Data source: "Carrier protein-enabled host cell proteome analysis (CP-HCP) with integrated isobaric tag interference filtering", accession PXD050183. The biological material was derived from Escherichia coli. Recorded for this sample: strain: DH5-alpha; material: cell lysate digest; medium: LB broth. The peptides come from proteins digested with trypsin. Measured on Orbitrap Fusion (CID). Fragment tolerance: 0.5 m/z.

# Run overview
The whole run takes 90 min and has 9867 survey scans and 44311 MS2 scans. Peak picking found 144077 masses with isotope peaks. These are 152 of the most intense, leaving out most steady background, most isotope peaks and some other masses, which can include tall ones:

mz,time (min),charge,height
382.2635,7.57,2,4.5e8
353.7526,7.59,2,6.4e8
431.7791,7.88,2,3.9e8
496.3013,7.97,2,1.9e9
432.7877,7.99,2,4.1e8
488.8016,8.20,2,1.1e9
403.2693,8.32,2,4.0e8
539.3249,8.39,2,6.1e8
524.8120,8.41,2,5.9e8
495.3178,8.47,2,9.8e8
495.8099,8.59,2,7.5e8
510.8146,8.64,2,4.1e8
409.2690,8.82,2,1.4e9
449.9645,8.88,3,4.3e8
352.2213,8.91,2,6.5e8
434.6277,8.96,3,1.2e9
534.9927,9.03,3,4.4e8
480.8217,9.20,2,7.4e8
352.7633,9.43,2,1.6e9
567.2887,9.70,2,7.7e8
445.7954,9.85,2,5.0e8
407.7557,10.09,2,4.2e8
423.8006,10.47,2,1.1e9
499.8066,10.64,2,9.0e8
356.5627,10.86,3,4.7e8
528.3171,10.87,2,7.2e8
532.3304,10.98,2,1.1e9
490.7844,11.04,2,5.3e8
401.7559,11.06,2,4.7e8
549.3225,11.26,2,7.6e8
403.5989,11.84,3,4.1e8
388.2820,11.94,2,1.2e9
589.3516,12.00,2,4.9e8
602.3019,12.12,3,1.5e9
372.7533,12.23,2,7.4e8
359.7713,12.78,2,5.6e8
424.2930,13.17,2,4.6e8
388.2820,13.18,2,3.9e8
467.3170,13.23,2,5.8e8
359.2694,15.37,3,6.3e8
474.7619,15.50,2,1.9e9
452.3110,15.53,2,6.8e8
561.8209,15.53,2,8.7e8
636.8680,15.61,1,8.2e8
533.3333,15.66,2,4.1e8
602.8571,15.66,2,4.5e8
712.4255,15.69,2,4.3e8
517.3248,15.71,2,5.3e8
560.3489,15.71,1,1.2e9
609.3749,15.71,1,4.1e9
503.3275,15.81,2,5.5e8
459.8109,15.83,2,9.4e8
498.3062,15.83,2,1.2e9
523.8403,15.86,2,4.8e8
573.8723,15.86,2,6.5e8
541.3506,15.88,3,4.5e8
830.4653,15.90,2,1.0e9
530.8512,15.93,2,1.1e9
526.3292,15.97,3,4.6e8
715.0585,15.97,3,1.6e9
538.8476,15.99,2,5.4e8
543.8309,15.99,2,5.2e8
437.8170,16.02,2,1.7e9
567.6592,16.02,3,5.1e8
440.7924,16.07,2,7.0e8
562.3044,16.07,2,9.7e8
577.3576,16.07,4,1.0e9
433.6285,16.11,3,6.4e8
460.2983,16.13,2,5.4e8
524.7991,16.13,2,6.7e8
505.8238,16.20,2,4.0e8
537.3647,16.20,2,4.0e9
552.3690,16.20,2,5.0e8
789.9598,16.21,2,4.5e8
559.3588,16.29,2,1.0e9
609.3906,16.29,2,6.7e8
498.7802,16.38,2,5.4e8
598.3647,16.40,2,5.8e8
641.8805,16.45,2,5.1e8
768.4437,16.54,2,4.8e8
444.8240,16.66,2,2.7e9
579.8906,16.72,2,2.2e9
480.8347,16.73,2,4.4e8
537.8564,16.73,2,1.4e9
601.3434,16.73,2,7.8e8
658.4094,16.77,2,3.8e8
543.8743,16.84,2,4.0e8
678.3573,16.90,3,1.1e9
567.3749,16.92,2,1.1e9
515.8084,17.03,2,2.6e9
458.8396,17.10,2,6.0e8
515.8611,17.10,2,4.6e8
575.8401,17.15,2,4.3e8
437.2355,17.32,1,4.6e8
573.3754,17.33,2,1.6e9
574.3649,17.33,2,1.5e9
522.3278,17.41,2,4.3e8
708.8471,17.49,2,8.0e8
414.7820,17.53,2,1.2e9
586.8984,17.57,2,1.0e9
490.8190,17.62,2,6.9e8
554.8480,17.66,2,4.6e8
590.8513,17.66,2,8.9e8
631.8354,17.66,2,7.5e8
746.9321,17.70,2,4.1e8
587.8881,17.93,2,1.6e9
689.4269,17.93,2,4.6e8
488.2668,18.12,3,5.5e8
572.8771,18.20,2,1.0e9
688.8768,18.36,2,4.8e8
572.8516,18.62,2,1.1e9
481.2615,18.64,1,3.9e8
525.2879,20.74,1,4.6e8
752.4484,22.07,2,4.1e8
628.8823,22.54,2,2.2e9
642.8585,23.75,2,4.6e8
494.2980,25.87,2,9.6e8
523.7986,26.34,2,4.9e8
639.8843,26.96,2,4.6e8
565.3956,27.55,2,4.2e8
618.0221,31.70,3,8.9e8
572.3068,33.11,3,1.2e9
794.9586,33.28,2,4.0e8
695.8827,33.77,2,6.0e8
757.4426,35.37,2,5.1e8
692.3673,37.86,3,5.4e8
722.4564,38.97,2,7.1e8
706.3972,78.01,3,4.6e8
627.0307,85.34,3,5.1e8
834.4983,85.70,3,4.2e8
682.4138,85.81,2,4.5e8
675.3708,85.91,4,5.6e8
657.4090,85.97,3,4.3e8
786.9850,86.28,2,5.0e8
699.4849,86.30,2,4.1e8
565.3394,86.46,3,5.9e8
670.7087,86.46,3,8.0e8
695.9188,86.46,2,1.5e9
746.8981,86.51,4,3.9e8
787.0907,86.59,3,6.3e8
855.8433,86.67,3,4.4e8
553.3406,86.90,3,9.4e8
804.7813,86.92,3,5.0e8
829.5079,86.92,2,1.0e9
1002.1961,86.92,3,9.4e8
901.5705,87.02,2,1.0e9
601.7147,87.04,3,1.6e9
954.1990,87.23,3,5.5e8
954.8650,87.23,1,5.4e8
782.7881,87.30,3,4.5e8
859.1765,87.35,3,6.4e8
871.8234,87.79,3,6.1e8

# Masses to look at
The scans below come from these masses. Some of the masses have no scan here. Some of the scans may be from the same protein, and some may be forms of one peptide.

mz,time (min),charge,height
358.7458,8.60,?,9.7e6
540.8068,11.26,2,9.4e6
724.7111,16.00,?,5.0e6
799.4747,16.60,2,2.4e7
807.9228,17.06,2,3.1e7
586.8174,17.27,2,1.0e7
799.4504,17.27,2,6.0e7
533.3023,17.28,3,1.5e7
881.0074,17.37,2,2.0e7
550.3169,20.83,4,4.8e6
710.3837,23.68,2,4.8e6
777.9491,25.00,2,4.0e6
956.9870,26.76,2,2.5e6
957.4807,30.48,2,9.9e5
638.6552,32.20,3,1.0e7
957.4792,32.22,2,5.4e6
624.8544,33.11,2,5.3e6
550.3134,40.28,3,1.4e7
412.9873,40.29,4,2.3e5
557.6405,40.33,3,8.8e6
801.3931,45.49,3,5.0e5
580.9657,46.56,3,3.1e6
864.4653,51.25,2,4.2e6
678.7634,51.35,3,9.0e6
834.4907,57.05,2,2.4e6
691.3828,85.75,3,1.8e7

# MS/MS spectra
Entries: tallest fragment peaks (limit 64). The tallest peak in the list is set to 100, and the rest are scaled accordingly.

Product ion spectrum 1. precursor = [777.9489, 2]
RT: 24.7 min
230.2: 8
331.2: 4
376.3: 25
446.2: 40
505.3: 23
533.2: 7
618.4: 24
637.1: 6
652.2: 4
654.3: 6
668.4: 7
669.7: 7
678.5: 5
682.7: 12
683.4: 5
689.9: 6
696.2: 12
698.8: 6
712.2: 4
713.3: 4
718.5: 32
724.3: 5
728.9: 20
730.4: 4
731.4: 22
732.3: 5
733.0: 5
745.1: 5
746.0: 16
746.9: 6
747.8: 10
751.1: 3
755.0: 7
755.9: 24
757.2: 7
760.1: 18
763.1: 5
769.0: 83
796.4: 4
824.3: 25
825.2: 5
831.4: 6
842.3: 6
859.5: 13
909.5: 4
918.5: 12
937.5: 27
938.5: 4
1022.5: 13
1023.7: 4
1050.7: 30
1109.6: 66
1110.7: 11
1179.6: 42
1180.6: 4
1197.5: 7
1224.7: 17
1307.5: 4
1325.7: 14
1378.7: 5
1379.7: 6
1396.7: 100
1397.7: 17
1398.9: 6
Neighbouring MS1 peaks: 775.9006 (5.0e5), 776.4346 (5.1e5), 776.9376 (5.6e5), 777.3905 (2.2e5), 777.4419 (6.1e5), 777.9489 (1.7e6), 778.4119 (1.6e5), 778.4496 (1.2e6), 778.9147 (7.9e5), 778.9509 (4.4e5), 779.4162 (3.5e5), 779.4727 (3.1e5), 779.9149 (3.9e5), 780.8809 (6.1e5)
Fragment annotation: 331.2 b1+, 376.3 y1+, 446.2 b2+, 505.3 y2+ or a3+, 533.2 b3+, 618.4 y3+, 668.4 a4+, 696.2 b4+, 731.4 y4+, 732.3 y4+ isotope, 769.0 prec-H2O++, 796.4 a5+, 824.3 b5+, 825.2 b5+ isotope, 859.5 y5+, 909.5 a6+, 937.5 b6+, 938.5 b6+ isotope, 1022.5 y6+, 1050.7 b7+, 1109.6 y7+, 1110.7 y7+ isotope, 1179.6 b8+, 1180.6 b8+ isotope, 1224.7 y8+
Interpretation: [+229.1629]-TDSYQLLEK[+229.1629] (prob. 0.99)

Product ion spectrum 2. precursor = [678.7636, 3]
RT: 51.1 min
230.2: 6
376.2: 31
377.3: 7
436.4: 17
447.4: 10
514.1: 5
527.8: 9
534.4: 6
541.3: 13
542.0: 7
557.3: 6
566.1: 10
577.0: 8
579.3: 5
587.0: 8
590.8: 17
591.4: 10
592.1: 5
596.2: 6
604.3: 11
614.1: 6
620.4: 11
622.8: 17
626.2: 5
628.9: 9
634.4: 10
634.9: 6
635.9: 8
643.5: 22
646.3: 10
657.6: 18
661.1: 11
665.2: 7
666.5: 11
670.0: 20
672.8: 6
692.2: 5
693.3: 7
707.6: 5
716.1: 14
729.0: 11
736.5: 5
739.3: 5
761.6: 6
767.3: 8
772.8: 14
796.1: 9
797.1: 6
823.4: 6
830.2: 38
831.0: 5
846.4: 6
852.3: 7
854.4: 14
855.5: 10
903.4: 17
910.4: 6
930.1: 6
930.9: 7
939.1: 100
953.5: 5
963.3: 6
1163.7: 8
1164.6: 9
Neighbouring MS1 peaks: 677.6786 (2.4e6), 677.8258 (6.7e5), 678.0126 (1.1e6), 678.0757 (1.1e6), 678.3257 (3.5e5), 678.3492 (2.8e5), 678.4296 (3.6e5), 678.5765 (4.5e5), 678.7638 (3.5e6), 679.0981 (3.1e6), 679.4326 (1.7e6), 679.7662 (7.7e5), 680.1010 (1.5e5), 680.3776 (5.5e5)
Fragment annotation: 376.2 y1+, 377.3 y1+ isotope, 436.4 b4++, 514.1 b3+, 541.3 b6++, 590.8 b7++, 604.3 y3+, 634.4 b8++, 672.8 prec-H2O+++, 716.1 b9++, 767.3 y4+, 772.8 b10++, 830.2 b11++, 854.4 y5+, 953.5 y6+, 1163.7 y8+
Interpretation: [+229.1629]-NVAK[+229.1629]PLVSYIDK[+229.1629] (prob. 0.99)

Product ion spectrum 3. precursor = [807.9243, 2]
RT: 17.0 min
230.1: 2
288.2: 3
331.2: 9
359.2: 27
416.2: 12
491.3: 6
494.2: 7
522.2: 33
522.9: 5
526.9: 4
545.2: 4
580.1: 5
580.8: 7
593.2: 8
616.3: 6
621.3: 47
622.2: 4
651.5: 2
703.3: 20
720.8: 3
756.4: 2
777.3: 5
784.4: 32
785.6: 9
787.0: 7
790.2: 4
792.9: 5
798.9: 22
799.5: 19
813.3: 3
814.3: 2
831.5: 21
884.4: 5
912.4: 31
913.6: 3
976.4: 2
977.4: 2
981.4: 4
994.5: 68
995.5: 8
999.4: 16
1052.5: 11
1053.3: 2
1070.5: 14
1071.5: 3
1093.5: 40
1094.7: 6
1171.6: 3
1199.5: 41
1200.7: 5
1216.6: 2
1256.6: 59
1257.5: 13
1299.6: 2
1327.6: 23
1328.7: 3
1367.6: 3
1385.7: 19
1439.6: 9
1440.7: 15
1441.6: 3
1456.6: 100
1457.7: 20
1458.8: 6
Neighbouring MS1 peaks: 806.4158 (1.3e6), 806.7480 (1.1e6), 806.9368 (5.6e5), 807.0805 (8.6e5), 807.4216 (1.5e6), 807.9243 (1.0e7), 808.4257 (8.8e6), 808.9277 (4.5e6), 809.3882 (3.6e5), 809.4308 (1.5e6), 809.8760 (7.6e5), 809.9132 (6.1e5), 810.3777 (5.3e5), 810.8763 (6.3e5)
Fragment annotation: 288.2 y2+, 331.2 a1+, 359.2 b1+, 416.2 y3+, 494.2 a2+, 522.2 b2+, 545.2 y4+, 593.2 a3+, 616.3 y5+, 621.3 b3+, 622.2 b3+ isotope, 703.3 y6+, 756.4 a4+, 784.4 b4+, 798.9 prec-H2O++, 813.3 y7-H2O+, 831.5 y7+, 884.4 a5+, 912.4 b5+, 913.6 b5+ isotope, 976.4 y8-H2O+, 981.4 b6-H2O+, 994.5 y8+, 995.5 y8+ isotope, 999.4 b6+, 1052.5 b7-H2O+, 1070.5 b7+, 1071.5 b7+ isotope, 1093.5 y9+, 1094.7 y9+ isotope, 1171.6 a8+, 1199.5 b8+, 1200.7 b8+ isotope, 1256.6 y10+, 1257.5 y10+ isotope, 1299.6 a9+, 1327.6 b9+, 1328.7 b9+ isotope, 1440.7 b10+, 1441.6 b10+ isotope
Interpretation: [+229.1629]-EYVYQSAEQLR (prob. 0.99)

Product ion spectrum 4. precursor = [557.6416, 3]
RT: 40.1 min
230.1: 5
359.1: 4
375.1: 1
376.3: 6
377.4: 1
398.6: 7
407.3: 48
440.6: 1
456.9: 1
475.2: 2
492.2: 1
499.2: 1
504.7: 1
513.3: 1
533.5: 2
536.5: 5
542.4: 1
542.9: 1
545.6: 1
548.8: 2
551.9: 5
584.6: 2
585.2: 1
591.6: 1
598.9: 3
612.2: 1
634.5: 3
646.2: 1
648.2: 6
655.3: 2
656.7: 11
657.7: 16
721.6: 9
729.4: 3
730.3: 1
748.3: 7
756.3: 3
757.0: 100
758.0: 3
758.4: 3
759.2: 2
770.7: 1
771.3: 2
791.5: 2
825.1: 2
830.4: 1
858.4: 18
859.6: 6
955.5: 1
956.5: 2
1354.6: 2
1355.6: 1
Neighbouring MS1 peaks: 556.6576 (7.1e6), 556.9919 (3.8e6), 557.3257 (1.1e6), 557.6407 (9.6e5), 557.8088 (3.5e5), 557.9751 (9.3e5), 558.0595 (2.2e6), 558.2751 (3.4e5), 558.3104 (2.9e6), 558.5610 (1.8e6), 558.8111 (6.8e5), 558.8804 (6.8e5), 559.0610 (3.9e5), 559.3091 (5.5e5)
Fragment annotation: 359.1 b1+, 376.3 y1+, 377.4 y1+ isotope, 475.2 y2+, 551.9 prec-H2O+++, 598.9 b8++, 656.7 y9++, 729.4 b4+, 730.3 b4+ isotope
Interpretation: [+229.1629]-EWLAEQGMVK[+229.1629], carrying a sodium ion in place of a proton (+21.982 Da) at an undetermined site (prob. 0.40)

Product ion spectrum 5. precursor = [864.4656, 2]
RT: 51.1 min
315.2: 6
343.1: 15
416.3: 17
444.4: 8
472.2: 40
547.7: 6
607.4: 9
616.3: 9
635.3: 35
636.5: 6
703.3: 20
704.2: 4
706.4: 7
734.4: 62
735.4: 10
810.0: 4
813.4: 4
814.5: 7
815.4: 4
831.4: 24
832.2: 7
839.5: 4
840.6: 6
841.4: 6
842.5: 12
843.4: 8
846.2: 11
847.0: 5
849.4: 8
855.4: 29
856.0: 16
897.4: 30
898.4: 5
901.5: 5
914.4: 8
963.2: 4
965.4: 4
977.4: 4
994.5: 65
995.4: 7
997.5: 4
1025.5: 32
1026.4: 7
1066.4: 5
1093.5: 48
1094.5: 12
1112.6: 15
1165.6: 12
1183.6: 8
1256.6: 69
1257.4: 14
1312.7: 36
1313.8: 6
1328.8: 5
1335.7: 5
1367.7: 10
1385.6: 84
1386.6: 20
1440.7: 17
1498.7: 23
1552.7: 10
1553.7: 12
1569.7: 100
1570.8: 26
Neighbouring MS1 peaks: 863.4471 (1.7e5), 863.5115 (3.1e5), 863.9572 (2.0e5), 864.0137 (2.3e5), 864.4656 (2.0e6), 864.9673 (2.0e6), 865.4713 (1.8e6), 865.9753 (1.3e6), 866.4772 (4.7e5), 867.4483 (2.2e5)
Compared with scan 3, this peptide measures about 113.08 Da heavier. Shared peaks include that scan's y5+, y6+, y7+, y8+, y9+ and y10+. Shifted by that mass: scan 3's b1+ to 472.2 (b2+ here), b2+ to 635.3 (b3+ here), b3+ to 734.4 (b4+ here), b4+ to 897.4 (b5+ here), b5+ to 1025.5 (b6+ here).
Fragment annotation: 315.2 a1+, 343.1 b1+, 416.3 y3+ or y7++, 444.4 a2+, 472.2 b2+, 607.4 a3+, 616.3 y5+, 635.3 b3+, 703.3 y6+, 704.2 y6+ isotope, 706.4 a4+, 734.4 b4+, 735.4 b4+ isotope, 813.4 y7-H2O+, 831.4 y7+, 855.4 prec-H2O++, 897.4 b5+, 898.4 b5+ isotope, 977.4 y8-NH3+, 994.5 y8+, 995.4 y8+ isotope, 997.5 a6+, 1025.5 b6+, 1026.4 b6+ isotope, 1093.5 y9+, 1112.6 b7+, 1165.6 b8-H2O+, 1183.6 b8+, 1256.6 y10+, 1257.4 y10+ isotope, 1312.7 b9+, 1313.8 b9+ isotope, 1367.7 y11-H2O+, 1385.6 y11+, 1386.6 y11+ isotope, 1440.7 b10+, 1553.7 b11+
Interpretation: [+229.1629]-IEYVYQSAEQLR (prob. 0.99)

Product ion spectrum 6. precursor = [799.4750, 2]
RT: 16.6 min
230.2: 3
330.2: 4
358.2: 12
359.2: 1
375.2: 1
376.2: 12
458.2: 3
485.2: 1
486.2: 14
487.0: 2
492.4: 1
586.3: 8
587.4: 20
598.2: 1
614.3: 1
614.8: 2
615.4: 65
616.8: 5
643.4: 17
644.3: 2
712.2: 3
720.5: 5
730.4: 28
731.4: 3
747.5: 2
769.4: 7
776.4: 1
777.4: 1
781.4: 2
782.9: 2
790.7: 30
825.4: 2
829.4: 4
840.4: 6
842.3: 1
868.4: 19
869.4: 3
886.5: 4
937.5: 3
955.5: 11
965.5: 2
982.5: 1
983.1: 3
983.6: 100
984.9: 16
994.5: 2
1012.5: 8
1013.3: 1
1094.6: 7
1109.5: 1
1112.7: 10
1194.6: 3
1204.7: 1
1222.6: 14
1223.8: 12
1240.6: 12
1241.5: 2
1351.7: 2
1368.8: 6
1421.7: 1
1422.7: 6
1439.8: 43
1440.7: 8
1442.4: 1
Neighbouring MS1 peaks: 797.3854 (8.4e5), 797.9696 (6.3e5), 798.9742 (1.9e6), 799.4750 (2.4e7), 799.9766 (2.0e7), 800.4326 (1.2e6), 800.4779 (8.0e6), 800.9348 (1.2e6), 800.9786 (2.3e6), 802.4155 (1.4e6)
Fragment annotation: 330.2 a1+, 358.2 b1+, 376.2 y1+, 458.2 a2+, 486.2 b2+, 586.3 y3+, 587.4 a3+, 615.4 b3+, 643.4 y4+, 644.3 y4+ isotope, 712.2 b4+, 730.4 y5+, 731.4 y5+ isotope, 769.4 b5+, 790.7 prec-H2O++, 829.4 y6+, 840.4 a6+, 868.4 b6+, 886.5 y7+, 937.5 b7-H2O+, 955.5 b7+, 965.5 y8-H2O+, 983.6 y8+, 994.5 b8-H2O+, 1012.5 b8+, 1013.3 b8+ isotope, 1094.6 y9-H2O+, 1112.7 y9+, 1194.6 a10+, 1222.6 b10+, 1223.8 b10+ isotope, 1240.6 y10+, 1241.5 y10+ isotope
Interpretation: [+229.1629]-QQEPGVSGPLK[+229.1629] (prob. 0.99)

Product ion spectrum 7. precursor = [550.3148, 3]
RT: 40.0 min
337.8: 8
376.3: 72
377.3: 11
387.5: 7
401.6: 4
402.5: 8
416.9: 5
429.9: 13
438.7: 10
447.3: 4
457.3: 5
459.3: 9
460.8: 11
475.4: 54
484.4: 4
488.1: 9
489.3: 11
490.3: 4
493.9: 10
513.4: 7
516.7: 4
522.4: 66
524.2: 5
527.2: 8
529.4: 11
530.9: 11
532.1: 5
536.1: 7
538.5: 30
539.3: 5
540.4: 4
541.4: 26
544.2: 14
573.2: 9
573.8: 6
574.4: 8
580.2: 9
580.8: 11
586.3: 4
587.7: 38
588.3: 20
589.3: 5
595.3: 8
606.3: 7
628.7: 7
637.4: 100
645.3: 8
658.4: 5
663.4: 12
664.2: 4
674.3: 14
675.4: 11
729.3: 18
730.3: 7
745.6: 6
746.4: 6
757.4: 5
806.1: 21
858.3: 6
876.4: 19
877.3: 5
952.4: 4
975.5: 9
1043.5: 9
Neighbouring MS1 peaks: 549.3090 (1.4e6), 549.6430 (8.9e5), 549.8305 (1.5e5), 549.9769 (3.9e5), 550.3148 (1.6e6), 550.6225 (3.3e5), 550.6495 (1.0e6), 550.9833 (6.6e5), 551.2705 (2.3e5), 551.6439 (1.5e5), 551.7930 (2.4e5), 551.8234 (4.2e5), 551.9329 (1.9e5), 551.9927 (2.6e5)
Fragment annotation: 376.3 y1+, 377.3 y1+ isotope, 429.9 b5++, 457.3 y2-H2O+, 460.8 y6++, 475.4 y2+, 493.9 b6++, 522.4 b7++, 587.7 b8++, 606.3 y3+, 637.4 b9++, 658.4 b3+, 663.4 y4+, 664.2 y4+ isotope, 729.3 b4+, 730.3 b4+ isotope, 1043.5 b7+
Interpretation: [+229.1629]-EWLAEQGMVK[+229.1629] (prob. 0.99)

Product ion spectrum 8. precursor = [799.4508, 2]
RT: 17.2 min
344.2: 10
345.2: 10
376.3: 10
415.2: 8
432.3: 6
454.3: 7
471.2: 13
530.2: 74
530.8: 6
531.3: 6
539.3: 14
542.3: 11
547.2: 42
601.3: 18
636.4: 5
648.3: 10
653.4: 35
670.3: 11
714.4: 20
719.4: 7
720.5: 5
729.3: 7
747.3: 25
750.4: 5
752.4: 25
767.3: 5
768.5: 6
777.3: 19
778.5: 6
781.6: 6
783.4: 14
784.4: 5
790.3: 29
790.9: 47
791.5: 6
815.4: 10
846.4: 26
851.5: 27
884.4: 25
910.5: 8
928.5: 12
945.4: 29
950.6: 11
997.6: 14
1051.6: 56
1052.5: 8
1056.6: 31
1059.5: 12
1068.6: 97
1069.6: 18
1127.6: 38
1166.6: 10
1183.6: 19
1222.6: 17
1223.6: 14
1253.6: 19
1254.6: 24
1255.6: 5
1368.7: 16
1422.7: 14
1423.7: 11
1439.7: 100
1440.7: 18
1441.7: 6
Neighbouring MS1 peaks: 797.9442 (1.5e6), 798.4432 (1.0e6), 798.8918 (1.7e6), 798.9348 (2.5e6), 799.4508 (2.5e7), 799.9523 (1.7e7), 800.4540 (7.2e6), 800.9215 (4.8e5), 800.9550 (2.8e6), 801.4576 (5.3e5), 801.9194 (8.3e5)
Fragment annotation: 344.2 b1+, 415.2 b2+, 454.3 y4-NH3+, 471.2 y4+, 530.2 b3+, 542.3 y5+, 601.3 b4+, 670.3 y6+, 714.4 b5+, 783.4 y7+, 784.4 y7+ isotope, 790.9 prec-H2O++, 815.4 b6+, 884.4 y8+, 910.5 b7-H2O+, 928.5 b7+, 997.6 y9+, 1056.6 b8+, 1068.6 y10+, 1069.6 y10+ isotope, 1127.6 b9+, 1166.6 y11-NH3+, 1183.6 y11+, 1254.6 y12+, 1255.6 y12+ isotope
Interpretation: [+229.1629]-NADALTLQAPAQR (prob. 0.99)

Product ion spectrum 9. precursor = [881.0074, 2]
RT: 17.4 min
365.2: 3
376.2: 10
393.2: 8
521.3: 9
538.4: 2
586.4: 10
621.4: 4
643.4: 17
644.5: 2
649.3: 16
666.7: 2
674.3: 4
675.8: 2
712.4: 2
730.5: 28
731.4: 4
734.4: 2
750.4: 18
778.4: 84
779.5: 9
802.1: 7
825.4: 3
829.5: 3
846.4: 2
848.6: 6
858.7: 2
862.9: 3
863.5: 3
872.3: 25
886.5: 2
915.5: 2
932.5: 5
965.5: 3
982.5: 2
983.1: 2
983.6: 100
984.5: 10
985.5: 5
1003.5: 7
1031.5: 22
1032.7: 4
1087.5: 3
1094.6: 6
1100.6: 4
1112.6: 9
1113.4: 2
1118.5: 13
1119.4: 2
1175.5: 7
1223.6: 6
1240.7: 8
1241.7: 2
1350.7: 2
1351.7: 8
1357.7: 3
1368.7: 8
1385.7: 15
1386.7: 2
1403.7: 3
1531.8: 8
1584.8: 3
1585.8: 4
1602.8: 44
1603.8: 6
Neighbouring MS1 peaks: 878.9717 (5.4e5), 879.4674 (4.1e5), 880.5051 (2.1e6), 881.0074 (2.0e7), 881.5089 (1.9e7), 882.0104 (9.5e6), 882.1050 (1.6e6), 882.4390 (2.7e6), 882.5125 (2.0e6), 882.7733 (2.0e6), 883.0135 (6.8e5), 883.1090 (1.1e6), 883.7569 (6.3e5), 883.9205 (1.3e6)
Relative to scan 6, the neutral mass is about 163.06 Da heavier. Shared peaks include that scan's y1+, y3+, y4+, y5+, y6+, y8+, y9+ and y10+. Shifted by that mass: scan 6's b1+ to 521.3 (b2+ here), b2+ to 649.3 (b3+ here), b3+ to 778.4 (b4+ here), b5+ to 932.5 (b6+ here), b6+ to 1031.5 (b7+ here).
Fragment annotation: 365.2 a1+, 376.2 y1+, 393.2 b1+, 521.3 b2+, 586.4 y3+, 621.4 a3+, 643.4 y4+, 644.5 y4+ isotope, 649.3 b3+, 730.5 y5+, 731.4 y5+ isotope, 750.4 a4+, 778.4 b4+, 779.5 b4+ isotope, 829.5 y6+, 872.3 prec-H2O++, 915.5 b6-NH3+, 932.5 b6+, 983.6 y8+, 984.5 y8+ isotope, 1003.5 a7+, 1031.5 b7+, 1032.7 b7+ isotope, 1094.6 y9-H2O+, 1100.6 b8-H2O+, 1112.6 y9+, 1118.5 b8+, 1119.4 b8+ isotope, 1175.5 b9+, 1223.6 y10-NH3+, 1240.7 y10+, 1241.7 y10+ isotope, 1350.7 y11-H2O+, 1351.7 y11-NH3+, 1357.7 a11+, 1368.7 y11+, 1385.7 b11+, 1386.7 b11+ isotope
Interpretation: [+229.1629]-YQQEPGVSGPLK[+229.1629] (prob. 0.99)

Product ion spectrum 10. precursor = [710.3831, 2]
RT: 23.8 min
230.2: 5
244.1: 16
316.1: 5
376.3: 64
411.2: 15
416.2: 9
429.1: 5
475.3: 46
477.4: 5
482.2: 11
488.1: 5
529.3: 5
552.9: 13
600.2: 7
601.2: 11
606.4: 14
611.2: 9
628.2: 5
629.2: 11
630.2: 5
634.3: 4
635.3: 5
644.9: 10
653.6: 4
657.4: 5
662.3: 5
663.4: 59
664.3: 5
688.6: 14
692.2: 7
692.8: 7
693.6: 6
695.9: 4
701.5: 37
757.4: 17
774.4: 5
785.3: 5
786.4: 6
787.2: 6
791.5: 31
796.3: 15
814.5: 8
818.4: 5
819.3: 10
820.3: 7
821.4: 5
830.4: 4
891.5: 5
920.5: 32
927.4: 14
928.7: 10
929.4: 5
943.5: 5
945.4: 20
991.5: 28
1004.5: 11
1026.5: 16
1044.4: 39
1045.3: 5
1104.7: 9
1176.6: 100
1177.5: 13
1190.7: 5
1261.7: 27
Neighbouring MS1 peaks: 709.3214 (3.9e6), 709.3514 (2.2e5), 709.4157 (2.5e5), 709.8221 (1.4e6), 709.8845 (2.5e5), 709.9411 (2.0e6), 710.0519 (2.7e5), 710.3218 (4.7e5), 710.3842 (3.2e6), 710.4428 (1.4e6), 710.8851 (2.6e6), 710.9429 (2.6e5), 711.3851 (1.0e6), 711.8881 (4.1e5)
Relative to scan 7, the neutral mass is about 229.17 Da lighter. The peaks in common include that scan's y1+, y2+, y3+ and y4+. Moved by the same mass: scan 7's b3+ to 429.1, b7+ to 814.5.
Fragment annotation: 316.1 b2+, 376.3 y1+, 411.2 b3-H2O+, 429.1 b3+, 475.3 y2+, 482.2 b4-H2O+, 552.9 y8++, 606.4 y3+, 611.2 b5-H2O+, 629.2 b5+, 630.2 b5+ isotope, 663.4 y4+, 664.3 y4+ isotope, 701.5 prec-H2O++, 757.4 b6+, 774.4 y5-NH3+, 786.4 a7+, 791.5 y5+, 796.3 b7-H2O+, 814.5 b7+, 920.5 y6+, 927.4 b8-H2O+, 945.4 b8+, 991.5 y7+, 1026.5 b9-H2O+, 1044.4 b9+, 1045.3 b9+ isotope, 1104.7 y8+
Interpretation: EWLAEQGMVK[+229.1629] (prob. 0.99)

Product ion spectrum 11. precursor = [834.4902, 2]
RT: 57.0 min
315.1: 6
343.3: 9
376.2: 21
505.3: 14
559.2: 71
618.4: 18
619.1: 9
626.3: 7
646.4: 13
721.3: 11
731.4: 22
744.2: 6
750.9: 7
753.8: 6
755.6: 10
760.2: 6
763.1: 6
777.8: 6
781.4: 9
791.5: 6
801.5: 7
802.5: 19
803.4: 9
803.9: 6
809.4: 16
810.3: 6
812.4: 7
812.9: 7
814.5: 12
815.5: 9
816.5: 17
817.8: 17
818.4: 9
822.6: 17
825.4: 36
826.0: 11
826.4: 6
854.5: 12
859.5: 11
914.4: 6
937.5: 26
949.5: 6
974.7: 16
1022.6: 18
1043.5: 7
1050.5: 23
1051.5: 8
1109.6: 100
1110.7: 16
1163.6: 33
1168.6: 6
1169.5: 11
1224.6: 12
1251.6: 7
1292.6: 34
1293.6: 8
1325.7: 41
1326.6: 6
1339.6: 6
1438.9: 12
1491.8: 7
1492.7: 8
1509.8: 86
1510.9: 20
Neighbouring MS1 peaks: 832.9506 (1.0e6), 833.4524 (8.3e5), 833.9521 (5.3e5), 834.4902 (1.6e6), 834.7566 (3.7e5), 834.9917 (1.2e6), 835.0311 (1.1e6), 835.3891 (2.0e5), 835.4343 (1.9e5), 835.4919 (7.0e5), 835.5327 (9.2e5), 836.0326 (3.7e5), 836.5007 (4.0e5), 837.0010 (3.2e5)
Compared with scan 1, this peptide measures about 113.08 Da heavier. Recurring here: scan 1's y1+, y3+, y4+, y5+, y6+, y7+ and y8+. Shifted by that mass: scan 1's b2+ to 559.2 (b3+ here), b3+ to 646.4 (b4+ here), b4+ to 809.4 (b5+ here), b5+ to 937.5 (b6+ here), b6+ to 1050.5 (b7+ here).
Fragment annotation: 315.1 a1+, 343.3 b1+, 376.2 y1+, 505.3 y2+, 559.2 b3+, 618.4 y3+, 646.4 b4+, 731.4 y4+, 781.4 a5+, 791.5 b5-H2O+, 809.4 b5+, 810.3 b5+ isotope, 825.4 prec-H2O++, 859.5 y5+, 937.5 b6+, 1022.6 y6+, 1050.5 b7+, 1051.5 b7+ isotope, 1109.6 y7+, 1110.7 y7+ isotope, 1163.6 b8+, 1224.6 y8+, 1292.6 b9+, 1293.6 b9+ isotope, 1325.7 y9+, 1326.6 y9+ isotope
Interpretation: [+229.1629]-LTDSYQLLEK[+229.1629] (prob. 0.99)

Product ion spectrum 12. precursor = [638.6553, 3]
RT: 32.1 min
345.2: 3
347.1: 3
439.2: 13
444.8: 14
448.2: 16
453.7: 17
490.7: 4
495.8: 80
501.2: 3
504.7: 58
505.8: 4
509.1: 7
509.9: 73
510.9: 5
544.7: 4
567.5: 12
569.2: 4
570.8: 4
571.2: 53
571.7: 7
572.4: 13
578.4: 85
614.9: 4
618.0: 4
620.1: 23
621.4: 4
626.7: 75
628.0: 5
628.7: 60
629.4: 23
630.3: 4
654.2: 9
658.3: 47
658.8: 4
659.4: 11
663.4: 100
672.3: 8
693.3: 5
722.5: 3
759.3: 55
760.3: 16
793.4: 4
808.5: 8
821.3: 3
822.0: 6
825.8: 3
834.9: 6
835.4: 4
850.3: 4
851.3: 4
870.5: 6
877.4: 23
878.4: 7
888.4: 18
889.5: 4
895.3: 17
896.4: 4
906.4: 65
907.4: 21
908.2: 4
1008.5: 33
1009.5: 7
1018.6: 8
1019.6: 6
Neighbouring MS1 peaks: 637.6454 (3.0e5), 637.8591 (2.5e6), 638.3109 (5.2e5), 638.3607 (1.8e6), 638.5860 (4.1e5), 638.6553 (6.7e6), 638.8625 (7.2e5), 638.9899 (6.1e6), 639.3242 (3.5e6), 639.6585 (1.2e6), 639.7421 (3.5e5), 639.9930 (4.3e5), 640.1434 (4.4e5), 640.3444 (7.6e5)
Fragment annotation: 444.8 y8-H2O++, 448.2 b6++, 453.7 y8++, 495.8 b7-H2O++, 504.7 b7++, 571.2 y5+, 578.4 b8++, 628.7 b9++, 658.3 y6+, 663.4 b10-H2O++, 672.3 b10++, 693.3 b4+, 759.3 y7+, 760.3 y7+ isotope, 834.9 b13++, 877.4 b6-H2O+, 878.4 b6-H2O+ isotope, 888.4 y8-H2O+, 889.5 y8-H2O+ isotope, 895.3 b6+, 896.4 b6+ isotope, 906.4 y8+, 907.4 y8+ isotope, 1008.5 b7+, 1009.5 b7+ isotope
Interpretation: [+229.1629]-N[+0.9840]GYQDSLFTSPEVAR (prob. 0.85); [+229.1629]-NGYQ[+0.9840]DSLFTSPEVAR (prob. 0.10)
The peaks do not settle the modification site.

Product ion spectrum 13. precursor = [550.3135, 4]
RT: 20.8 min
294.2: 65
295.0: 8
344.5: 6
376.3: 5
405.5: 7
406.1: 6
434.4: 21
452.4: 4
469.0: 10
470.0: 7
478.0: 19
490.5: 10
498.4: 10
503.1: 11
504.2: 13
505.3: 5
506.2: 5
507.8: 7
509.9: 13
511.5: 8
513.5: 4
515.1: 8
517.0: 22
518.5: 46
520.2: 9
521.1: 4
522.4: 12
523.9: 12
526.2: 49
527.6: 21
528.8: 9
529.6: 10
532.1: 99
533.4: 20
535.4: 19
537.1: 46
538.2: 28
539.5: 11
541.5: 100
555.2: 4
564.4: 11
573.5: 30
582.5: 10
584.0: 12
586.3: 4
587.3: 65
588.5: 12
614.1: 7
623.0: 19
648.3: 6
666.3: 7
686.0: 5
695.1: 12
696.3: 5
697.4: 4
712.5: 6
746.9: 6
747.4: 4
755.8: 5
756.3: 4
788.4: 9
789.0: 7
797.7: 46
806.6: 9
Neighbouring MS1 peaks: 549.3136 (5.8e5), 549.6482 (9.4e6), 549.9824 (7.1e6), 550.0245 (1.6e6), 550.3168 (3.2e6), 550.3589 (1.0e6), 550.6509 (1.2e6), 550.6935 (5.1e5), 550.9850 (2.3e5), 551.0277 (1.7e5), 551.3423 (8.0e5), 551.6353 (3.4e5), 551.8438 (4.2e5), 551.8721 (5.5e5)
Fragment annotation: 294.2 y3++, 376.3 y1+, 469.0 b8-H2O++, 478.0 b8++, 511.5 b3+, 517.0 y7++, 518.5 b9-H2O++, 527.6 b9++, 564.4 b4-H2O+ or y8-H2O++, 573.5 y8++, 582.5 b4+, 584.0 b10++, 587.3 y3+, 588.5 y3+ isotope, 623.0 y9++, 648.3 b11++, 695.1 y11++, 696.3 b5+, 712.5 b12++, 797.7 b14-H2O++, 806.6 b14++
Interpretation: [+229.1629]-APLANNGSVLEQSTPNK[+229.1629] (prob. 0.99)

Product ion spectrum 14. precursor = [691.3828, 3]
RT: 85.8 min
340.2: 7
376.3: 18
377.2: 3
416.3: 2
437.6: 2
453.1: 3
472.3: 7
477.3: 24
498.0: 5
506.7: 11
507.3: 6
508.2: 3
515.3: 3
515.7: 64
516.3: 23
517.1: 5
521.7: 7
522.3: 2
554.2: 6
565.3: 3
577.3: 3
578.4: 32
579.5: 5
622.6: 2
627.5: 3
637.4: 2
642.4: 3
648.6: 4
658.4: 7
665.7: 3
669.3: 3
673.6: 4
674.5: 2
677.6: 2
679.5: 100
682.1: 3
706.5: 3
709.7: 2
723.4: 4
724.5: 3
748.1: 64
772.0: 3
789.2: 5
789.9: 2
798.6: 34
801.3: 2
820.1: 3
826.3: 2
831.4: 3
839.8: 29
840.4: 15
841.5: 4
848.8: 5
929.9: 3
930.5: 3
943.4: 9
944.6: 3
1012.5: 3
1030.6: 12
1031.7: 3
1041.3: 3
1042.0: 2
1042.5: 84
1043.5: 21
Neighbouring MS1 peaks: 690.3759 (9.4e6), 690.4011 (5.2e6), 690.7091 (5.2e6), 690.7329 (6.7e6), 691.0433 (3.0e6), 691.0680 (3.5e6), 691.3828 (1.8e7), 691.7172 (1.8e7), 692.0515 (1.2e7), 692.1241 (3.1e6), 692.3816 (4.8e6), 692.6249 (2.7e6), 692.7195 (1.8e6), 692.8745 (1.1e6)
Fragment annotation: 376.3 y1+, 377.2 y1+ isotope, 416.3 b1+, 477.3 y2+, 506.7 y8-H2O++, 515.7 y8++, 565.3 y9++, 578.4 y3+, 579.5 y3+ isotope, 642.4 b3+, 748.1 b11++, 798.6 b12++, 839.8 b13-H2O++, 943.4 b5+, 944.6 b5+ isotope, 1030.6 y8+, 1031.7 y8+ isotope, 1042.5 b6+, 1043.5 b6+ isotope
Interpretation: [+229.1629]-WPEWDVPGGQLTTK[+229.1629] (prob. 0.99)

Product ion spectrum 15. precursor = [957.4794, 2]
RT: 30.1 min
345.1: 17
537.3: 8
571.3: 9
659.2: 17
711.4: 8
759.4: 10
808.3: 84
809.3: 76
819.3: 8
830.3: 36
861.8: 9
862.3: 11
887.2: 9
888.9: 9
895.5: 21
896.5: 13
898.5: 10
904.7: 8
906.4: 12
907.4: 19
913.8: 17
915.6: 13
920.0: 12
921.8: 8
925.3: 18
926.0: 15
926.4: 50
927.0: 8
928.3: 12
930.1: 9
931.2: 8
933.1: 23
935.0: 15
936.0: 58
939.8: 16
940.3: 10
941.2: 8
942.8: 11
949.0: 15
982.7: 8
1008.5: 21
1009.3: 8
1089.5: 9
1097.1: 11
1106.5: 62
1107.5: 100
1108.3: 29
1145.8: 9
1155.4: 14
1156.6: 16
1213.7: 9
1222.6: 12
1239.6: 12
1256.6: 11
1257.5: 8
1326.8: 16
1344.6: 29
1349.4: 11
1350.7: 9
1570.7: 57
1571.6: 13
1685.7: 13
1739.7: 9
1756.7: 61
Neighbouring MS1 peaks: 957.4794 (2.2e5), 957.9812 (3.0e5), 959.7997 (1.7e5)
Fragment annotation: 345.1 y3+, 571.3 y5+, 759.4 y7+, 808.3 b5+, 895.5 b6+, 896.5 b6+ isotope, 906.4 y8+, 1008.5 b7+, 1009.3 b7+ isotope, 1089.5 y10-NH3+, 1106.5 y10+, 1155.4 b8+, 1239.6 b9-NH3+, 1256.6 b9+, 1257.5 b9+ isotope, 1570.7 y14+, 1571.6 y14+ isotope, 1739.7 b14+
Interpretation: [+229.1629]-NGYQ[+0.9840]DSLFTSPEVAR (prob. 0.30); [+229.1629]-N[+0.9840]GYQDSLFTSPEVAR (prob. 0.10)
The peaks do not settle the modification site.

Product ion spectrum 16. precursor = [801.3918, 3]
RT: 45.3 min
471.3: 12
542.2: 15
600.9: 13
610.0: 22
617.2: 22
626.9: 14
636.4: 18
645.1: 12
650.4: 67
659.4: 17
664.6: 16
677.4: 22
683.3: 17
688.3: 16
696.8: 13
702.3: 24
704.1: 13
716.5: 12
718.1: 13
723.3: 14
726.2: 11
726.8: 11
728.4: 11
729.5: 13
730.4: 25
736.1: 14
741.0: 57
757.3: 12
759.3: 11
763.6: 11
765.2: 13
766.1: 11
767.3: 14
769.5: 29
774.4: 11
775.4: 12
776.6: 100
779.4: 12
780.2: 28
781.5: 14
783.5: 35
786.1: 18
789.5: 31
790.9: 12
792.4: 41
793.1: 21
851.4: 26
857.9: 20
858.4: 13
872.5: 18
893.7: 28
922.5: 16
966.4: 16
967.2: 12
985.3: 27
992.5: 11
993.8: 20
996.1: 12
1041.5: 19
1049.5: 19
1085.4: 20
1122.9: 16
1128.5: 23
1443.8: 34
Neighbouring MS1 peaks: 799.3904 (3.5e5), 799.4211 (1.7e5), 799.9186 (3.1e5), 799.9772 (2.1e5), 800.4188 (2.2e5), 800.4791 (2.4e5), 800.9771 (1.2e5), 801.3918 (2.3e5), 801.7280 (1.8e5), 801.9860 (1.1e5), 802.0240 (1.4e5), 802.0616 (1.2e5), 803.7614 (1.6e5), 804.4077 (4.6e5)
Fragment annotation: 600.9 b9-H2O++, 610.0 b9++, 617.2 y5+, 650.4 b10-H2O++, 659.4 b10++, 688.3 y6+, 741.0 b11++, 776.6 b12++, 851.4 y7+, 857.9 b13++, 893.7 b14++, 922.5 y8+, 993.8 b16++, 1085.4 y9+
Interpretation: [+229.1629]-SGEC[+57.0215]PPPYTVYAYANSLQR (prob. 0.90)

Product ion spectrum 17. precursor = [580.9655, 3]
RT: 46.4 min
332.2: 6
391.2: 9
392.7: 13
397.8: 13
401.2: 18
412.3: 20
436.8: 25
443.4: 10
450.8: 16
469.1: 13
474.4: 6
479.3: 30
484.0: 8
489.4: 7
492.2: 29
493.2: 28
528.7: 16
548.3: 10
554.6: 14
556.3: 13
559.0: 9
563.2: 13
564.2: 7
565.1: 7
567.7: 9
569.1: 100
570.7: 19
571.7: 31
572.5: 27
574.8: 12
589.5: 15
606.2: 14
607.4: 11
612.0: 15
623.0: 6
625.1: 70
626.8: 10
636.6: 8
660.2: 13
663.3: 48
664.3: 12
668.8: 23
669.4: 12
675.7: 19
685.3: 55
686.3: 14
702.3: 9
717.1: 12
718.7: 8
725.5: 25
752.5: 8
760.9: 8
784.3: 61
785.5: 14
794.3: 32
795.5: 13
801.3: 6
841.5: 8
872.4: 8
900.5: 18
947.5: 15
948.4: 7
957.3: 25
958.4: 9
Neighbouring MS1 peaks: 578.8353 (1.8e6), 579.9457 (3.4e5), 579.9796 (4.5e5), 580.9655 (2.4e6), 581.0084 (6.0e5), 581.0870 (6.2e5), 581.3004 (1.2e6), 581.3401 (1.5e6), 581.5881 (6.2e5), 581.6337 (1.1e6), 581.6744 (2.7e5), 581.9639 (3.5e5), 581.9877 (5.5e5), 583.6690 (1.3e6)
Fragment annotation: 332.2 y5++, 392.7 b6++, 397.8 y6++, 469.1 y3+, 474.4 b7++, 479.3 y7++, 528.7 y8++, 556.3 b4+, 606.2 y4+, 663.3 y5+, 664.3 y5+ isotope, 685.3 b5+, 686.3 b5+ isotope, 784.3 b6+ or b12++, 794.3 y6+, 795.5 y6+ isotope, 947.5 b7+, 948.4 b7+ isotope, 957.3 y7+, 958.4 y7+ isotope
Interpretation: [+229.1629]-GGVLEVYMGHYMR (prob. 0.99)

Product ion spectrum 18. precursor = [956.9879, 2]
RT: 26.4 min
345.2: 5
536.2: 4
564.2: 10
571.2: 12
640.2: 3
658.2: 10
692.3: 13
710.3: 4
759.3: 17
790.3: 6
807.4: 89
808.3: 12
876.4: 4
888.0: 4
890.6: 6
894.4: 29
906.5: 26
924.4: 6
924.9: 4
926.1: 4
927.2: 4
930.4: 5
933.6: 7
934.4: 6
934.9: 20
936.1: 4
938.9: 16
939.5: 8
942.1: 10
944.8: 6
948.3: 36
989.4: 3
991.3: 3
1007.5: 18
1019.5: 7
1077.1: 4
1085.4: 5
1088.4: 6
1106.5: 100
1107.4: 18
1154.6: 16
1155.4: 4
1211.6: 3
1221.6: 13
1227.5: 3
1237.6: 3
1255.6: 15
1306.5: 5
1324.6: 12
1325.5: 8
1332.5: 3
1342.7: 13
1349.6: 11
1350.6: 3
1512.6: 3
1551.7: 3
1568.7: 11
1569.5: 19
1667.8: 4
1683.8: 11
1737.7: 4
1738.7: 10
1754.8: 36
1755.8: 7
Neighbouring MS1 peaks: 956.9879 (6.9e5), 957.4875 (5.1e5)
Compared with scan 12, this peptide measures about 0.98 Da lighter. The peaks in common include scan 12's y5+, y6+, y7+ and y8+.
Fragment annotation: 345.2 y3+, 536.2 a3+, 564.2 b3+, 571.2 y5+, 658.2 y6+, 692.3 b4+, 759.3 y7+, 790.3 b5-NH3+, 807.4 b5+, 808.3 b5+ isotope, 876.4 b6-H2O+, 894.4 b6+, 906.5 y8+, 948.3 prec-H2O++, 989.4 b7-H2O+, 1007.5 b7+, 1019.5 y9+, 1106.5 y10+, 1107.4 y10+ isotope, 1154.6 b8+, 1155.4 b8+ isotope, 1221.6 y11+, 1227.5 a9+, 1237.6 b9-H2O+, 1255.6 b9+, 1324.6 b10-H2O+, 1325.5 b10-H2O+ isotope, 1332.5 y12-NH3+, 1342.7 b10+, 1349.6 y12+, 1350.6 y12+ isotope, 1512.6 y13+, 1568.7 b12+, 1569.5 y14+, 1667.8 b13+
Interpretation: [+229.1629]-NGYQDSLFTSPEVAR (prob. 0.99)

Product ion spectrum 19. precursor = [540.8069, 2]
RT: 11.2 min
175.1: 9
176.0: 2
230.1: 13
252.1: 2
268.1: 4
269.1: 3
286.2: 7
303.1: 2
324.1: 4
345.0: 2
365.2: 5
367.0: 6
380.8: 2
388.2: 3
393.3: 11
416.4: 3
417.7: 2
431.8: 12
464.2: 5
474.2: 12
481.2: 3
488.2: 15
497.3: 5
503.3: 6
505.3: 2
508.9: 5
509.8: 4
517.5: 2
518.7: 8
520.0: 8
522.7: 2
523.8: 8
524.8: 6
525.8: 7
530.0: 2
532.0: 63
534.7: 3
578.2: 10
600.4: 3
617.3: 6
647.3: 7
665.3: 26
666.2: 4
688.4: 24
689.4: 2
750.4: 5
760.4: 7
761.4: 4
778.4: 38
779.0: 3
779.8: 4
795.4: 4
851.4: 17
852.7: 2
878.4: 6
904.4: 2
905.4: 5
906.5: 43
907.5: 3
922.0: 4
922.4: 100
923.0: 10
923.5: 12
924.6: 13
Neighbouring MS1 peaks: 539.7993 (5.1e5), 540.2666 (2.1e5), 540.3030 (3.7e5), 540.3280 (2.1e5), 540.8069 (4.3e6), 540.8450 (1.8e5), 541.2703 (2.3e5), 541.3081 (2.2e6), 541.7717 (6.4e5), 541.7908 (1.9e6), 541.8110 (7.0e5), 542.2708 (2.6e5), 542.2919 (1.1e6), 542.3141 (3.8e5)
Fragment annotation: 175.1 y1+, 286.2 y2-NH3+, 303.1 y2+, 365.2 a1+, 393.3 b1+, 464.2 b2+, 503.3 y4+, 532.0 prec-H2O++, 578.2 b3+, 617.3 y5+, 647.3 b4-H2O+, 665.3 b4+, 666.2 b4+ isotope, 688.4 y6+, 689.4 y6+ isotope, 750.4 a5+, 760.4 b5-H2O+, 778.4 b5+, 878.4 a6+, 906.5 b6+, 907.5 b6+ isotope
Interpretation: [+229.1629]-YANSLQR (prob. 0.99)

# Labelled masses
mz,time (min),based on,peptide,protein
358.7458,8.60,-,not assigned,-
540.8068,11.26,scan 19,[+229.1629]-YANSLQR,agp
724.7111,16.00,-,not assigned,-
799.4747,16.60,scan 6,[+229.1629]-QQEPGVSGPLK[+229.1629],agp
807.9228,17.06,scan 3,[+229.1629]-EYVYQSAEQLR,agp
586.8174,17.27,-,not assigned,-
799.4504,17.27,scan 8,[+229.1629]-NADALTLQAPAQR,agp
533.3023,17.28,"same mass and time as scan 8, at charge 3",[+229.1629]-NADALTLQAPAQR,agp
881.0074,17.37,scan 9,[+229.1629]-YQQEPGVSGPLK[+229.1629],agp
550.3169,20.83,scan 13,[+229.1629]-APLANNGSVLEQSTPNK[+229.1629],agp
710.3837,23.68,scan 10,EWLAEQGMVK[+229.1629],agp
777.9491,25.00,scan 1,[+229.1629]-TDSYQLLEK[+229.1629],agp
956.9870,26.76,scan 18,[+229.1629]-NGYQDSLFTSPEVAR,agp
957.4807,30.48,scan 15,[+229.1629]-NGYQ[+0.9840]DSLFTSPEVAR (only a guess),"agp, if the peptide is right"
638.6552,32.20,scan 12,[+229.1629]-N[+0.9840]GYQDSLFTSPEVAR (site uncertain),agp
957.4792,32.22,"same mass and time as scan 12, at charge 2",[+229.1629]-N[+0.9840]GYQDSLFTSPEVAR (site uncertain),agp
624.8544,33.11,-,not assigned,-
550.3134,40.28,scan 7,[+229.1629]-EWLAEQGMVK[+229.1629],agp
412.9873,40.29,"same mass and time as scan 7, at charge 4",[+229.1629]-EWLAEQGMVK[+229.1629],agp
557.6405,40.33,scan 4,"[+229.1629]-EWLAEQGMVK[+229.1629] and a sodium ion in place of a proton (+21.982 Da), position not fixed by the fragments (only a guess)","agp, if the peptide is right"
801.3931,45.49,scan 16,[+229.1629]-SGEC[+57.0215]PPPYTVYAYANSLQR,agp
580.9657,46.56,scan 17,[+229.1629]-GGVLEVYMGHYMR,agp
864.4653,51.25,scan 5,[+229.1629]-IEYVYQSAEQLR,agp
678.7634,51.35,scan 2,[+229.1629]-NVAK[+229.1629]PLVSYIDK[+229.1629],agp
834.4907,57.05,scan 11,[+229.1629]-LTDSYQLLEK[+229.1629],agp
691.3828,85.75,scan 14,[+229.1629]-WPEWDVPGGQLTTK[+229.1629],agp

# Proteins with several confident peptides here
- Scans 1, 2, 3, 5, 6, 7, 8, 9, 10, 11, 12, 13, 14, 16, 17, 18 and 19: 15 peptides of Glucose-1-phosphatase (agp, P19926). These scans cover residues 44-116, 177-186, 215-226, 267-293 and 359-383 of its 413 residues. Scans 4 and 15 may belong here too.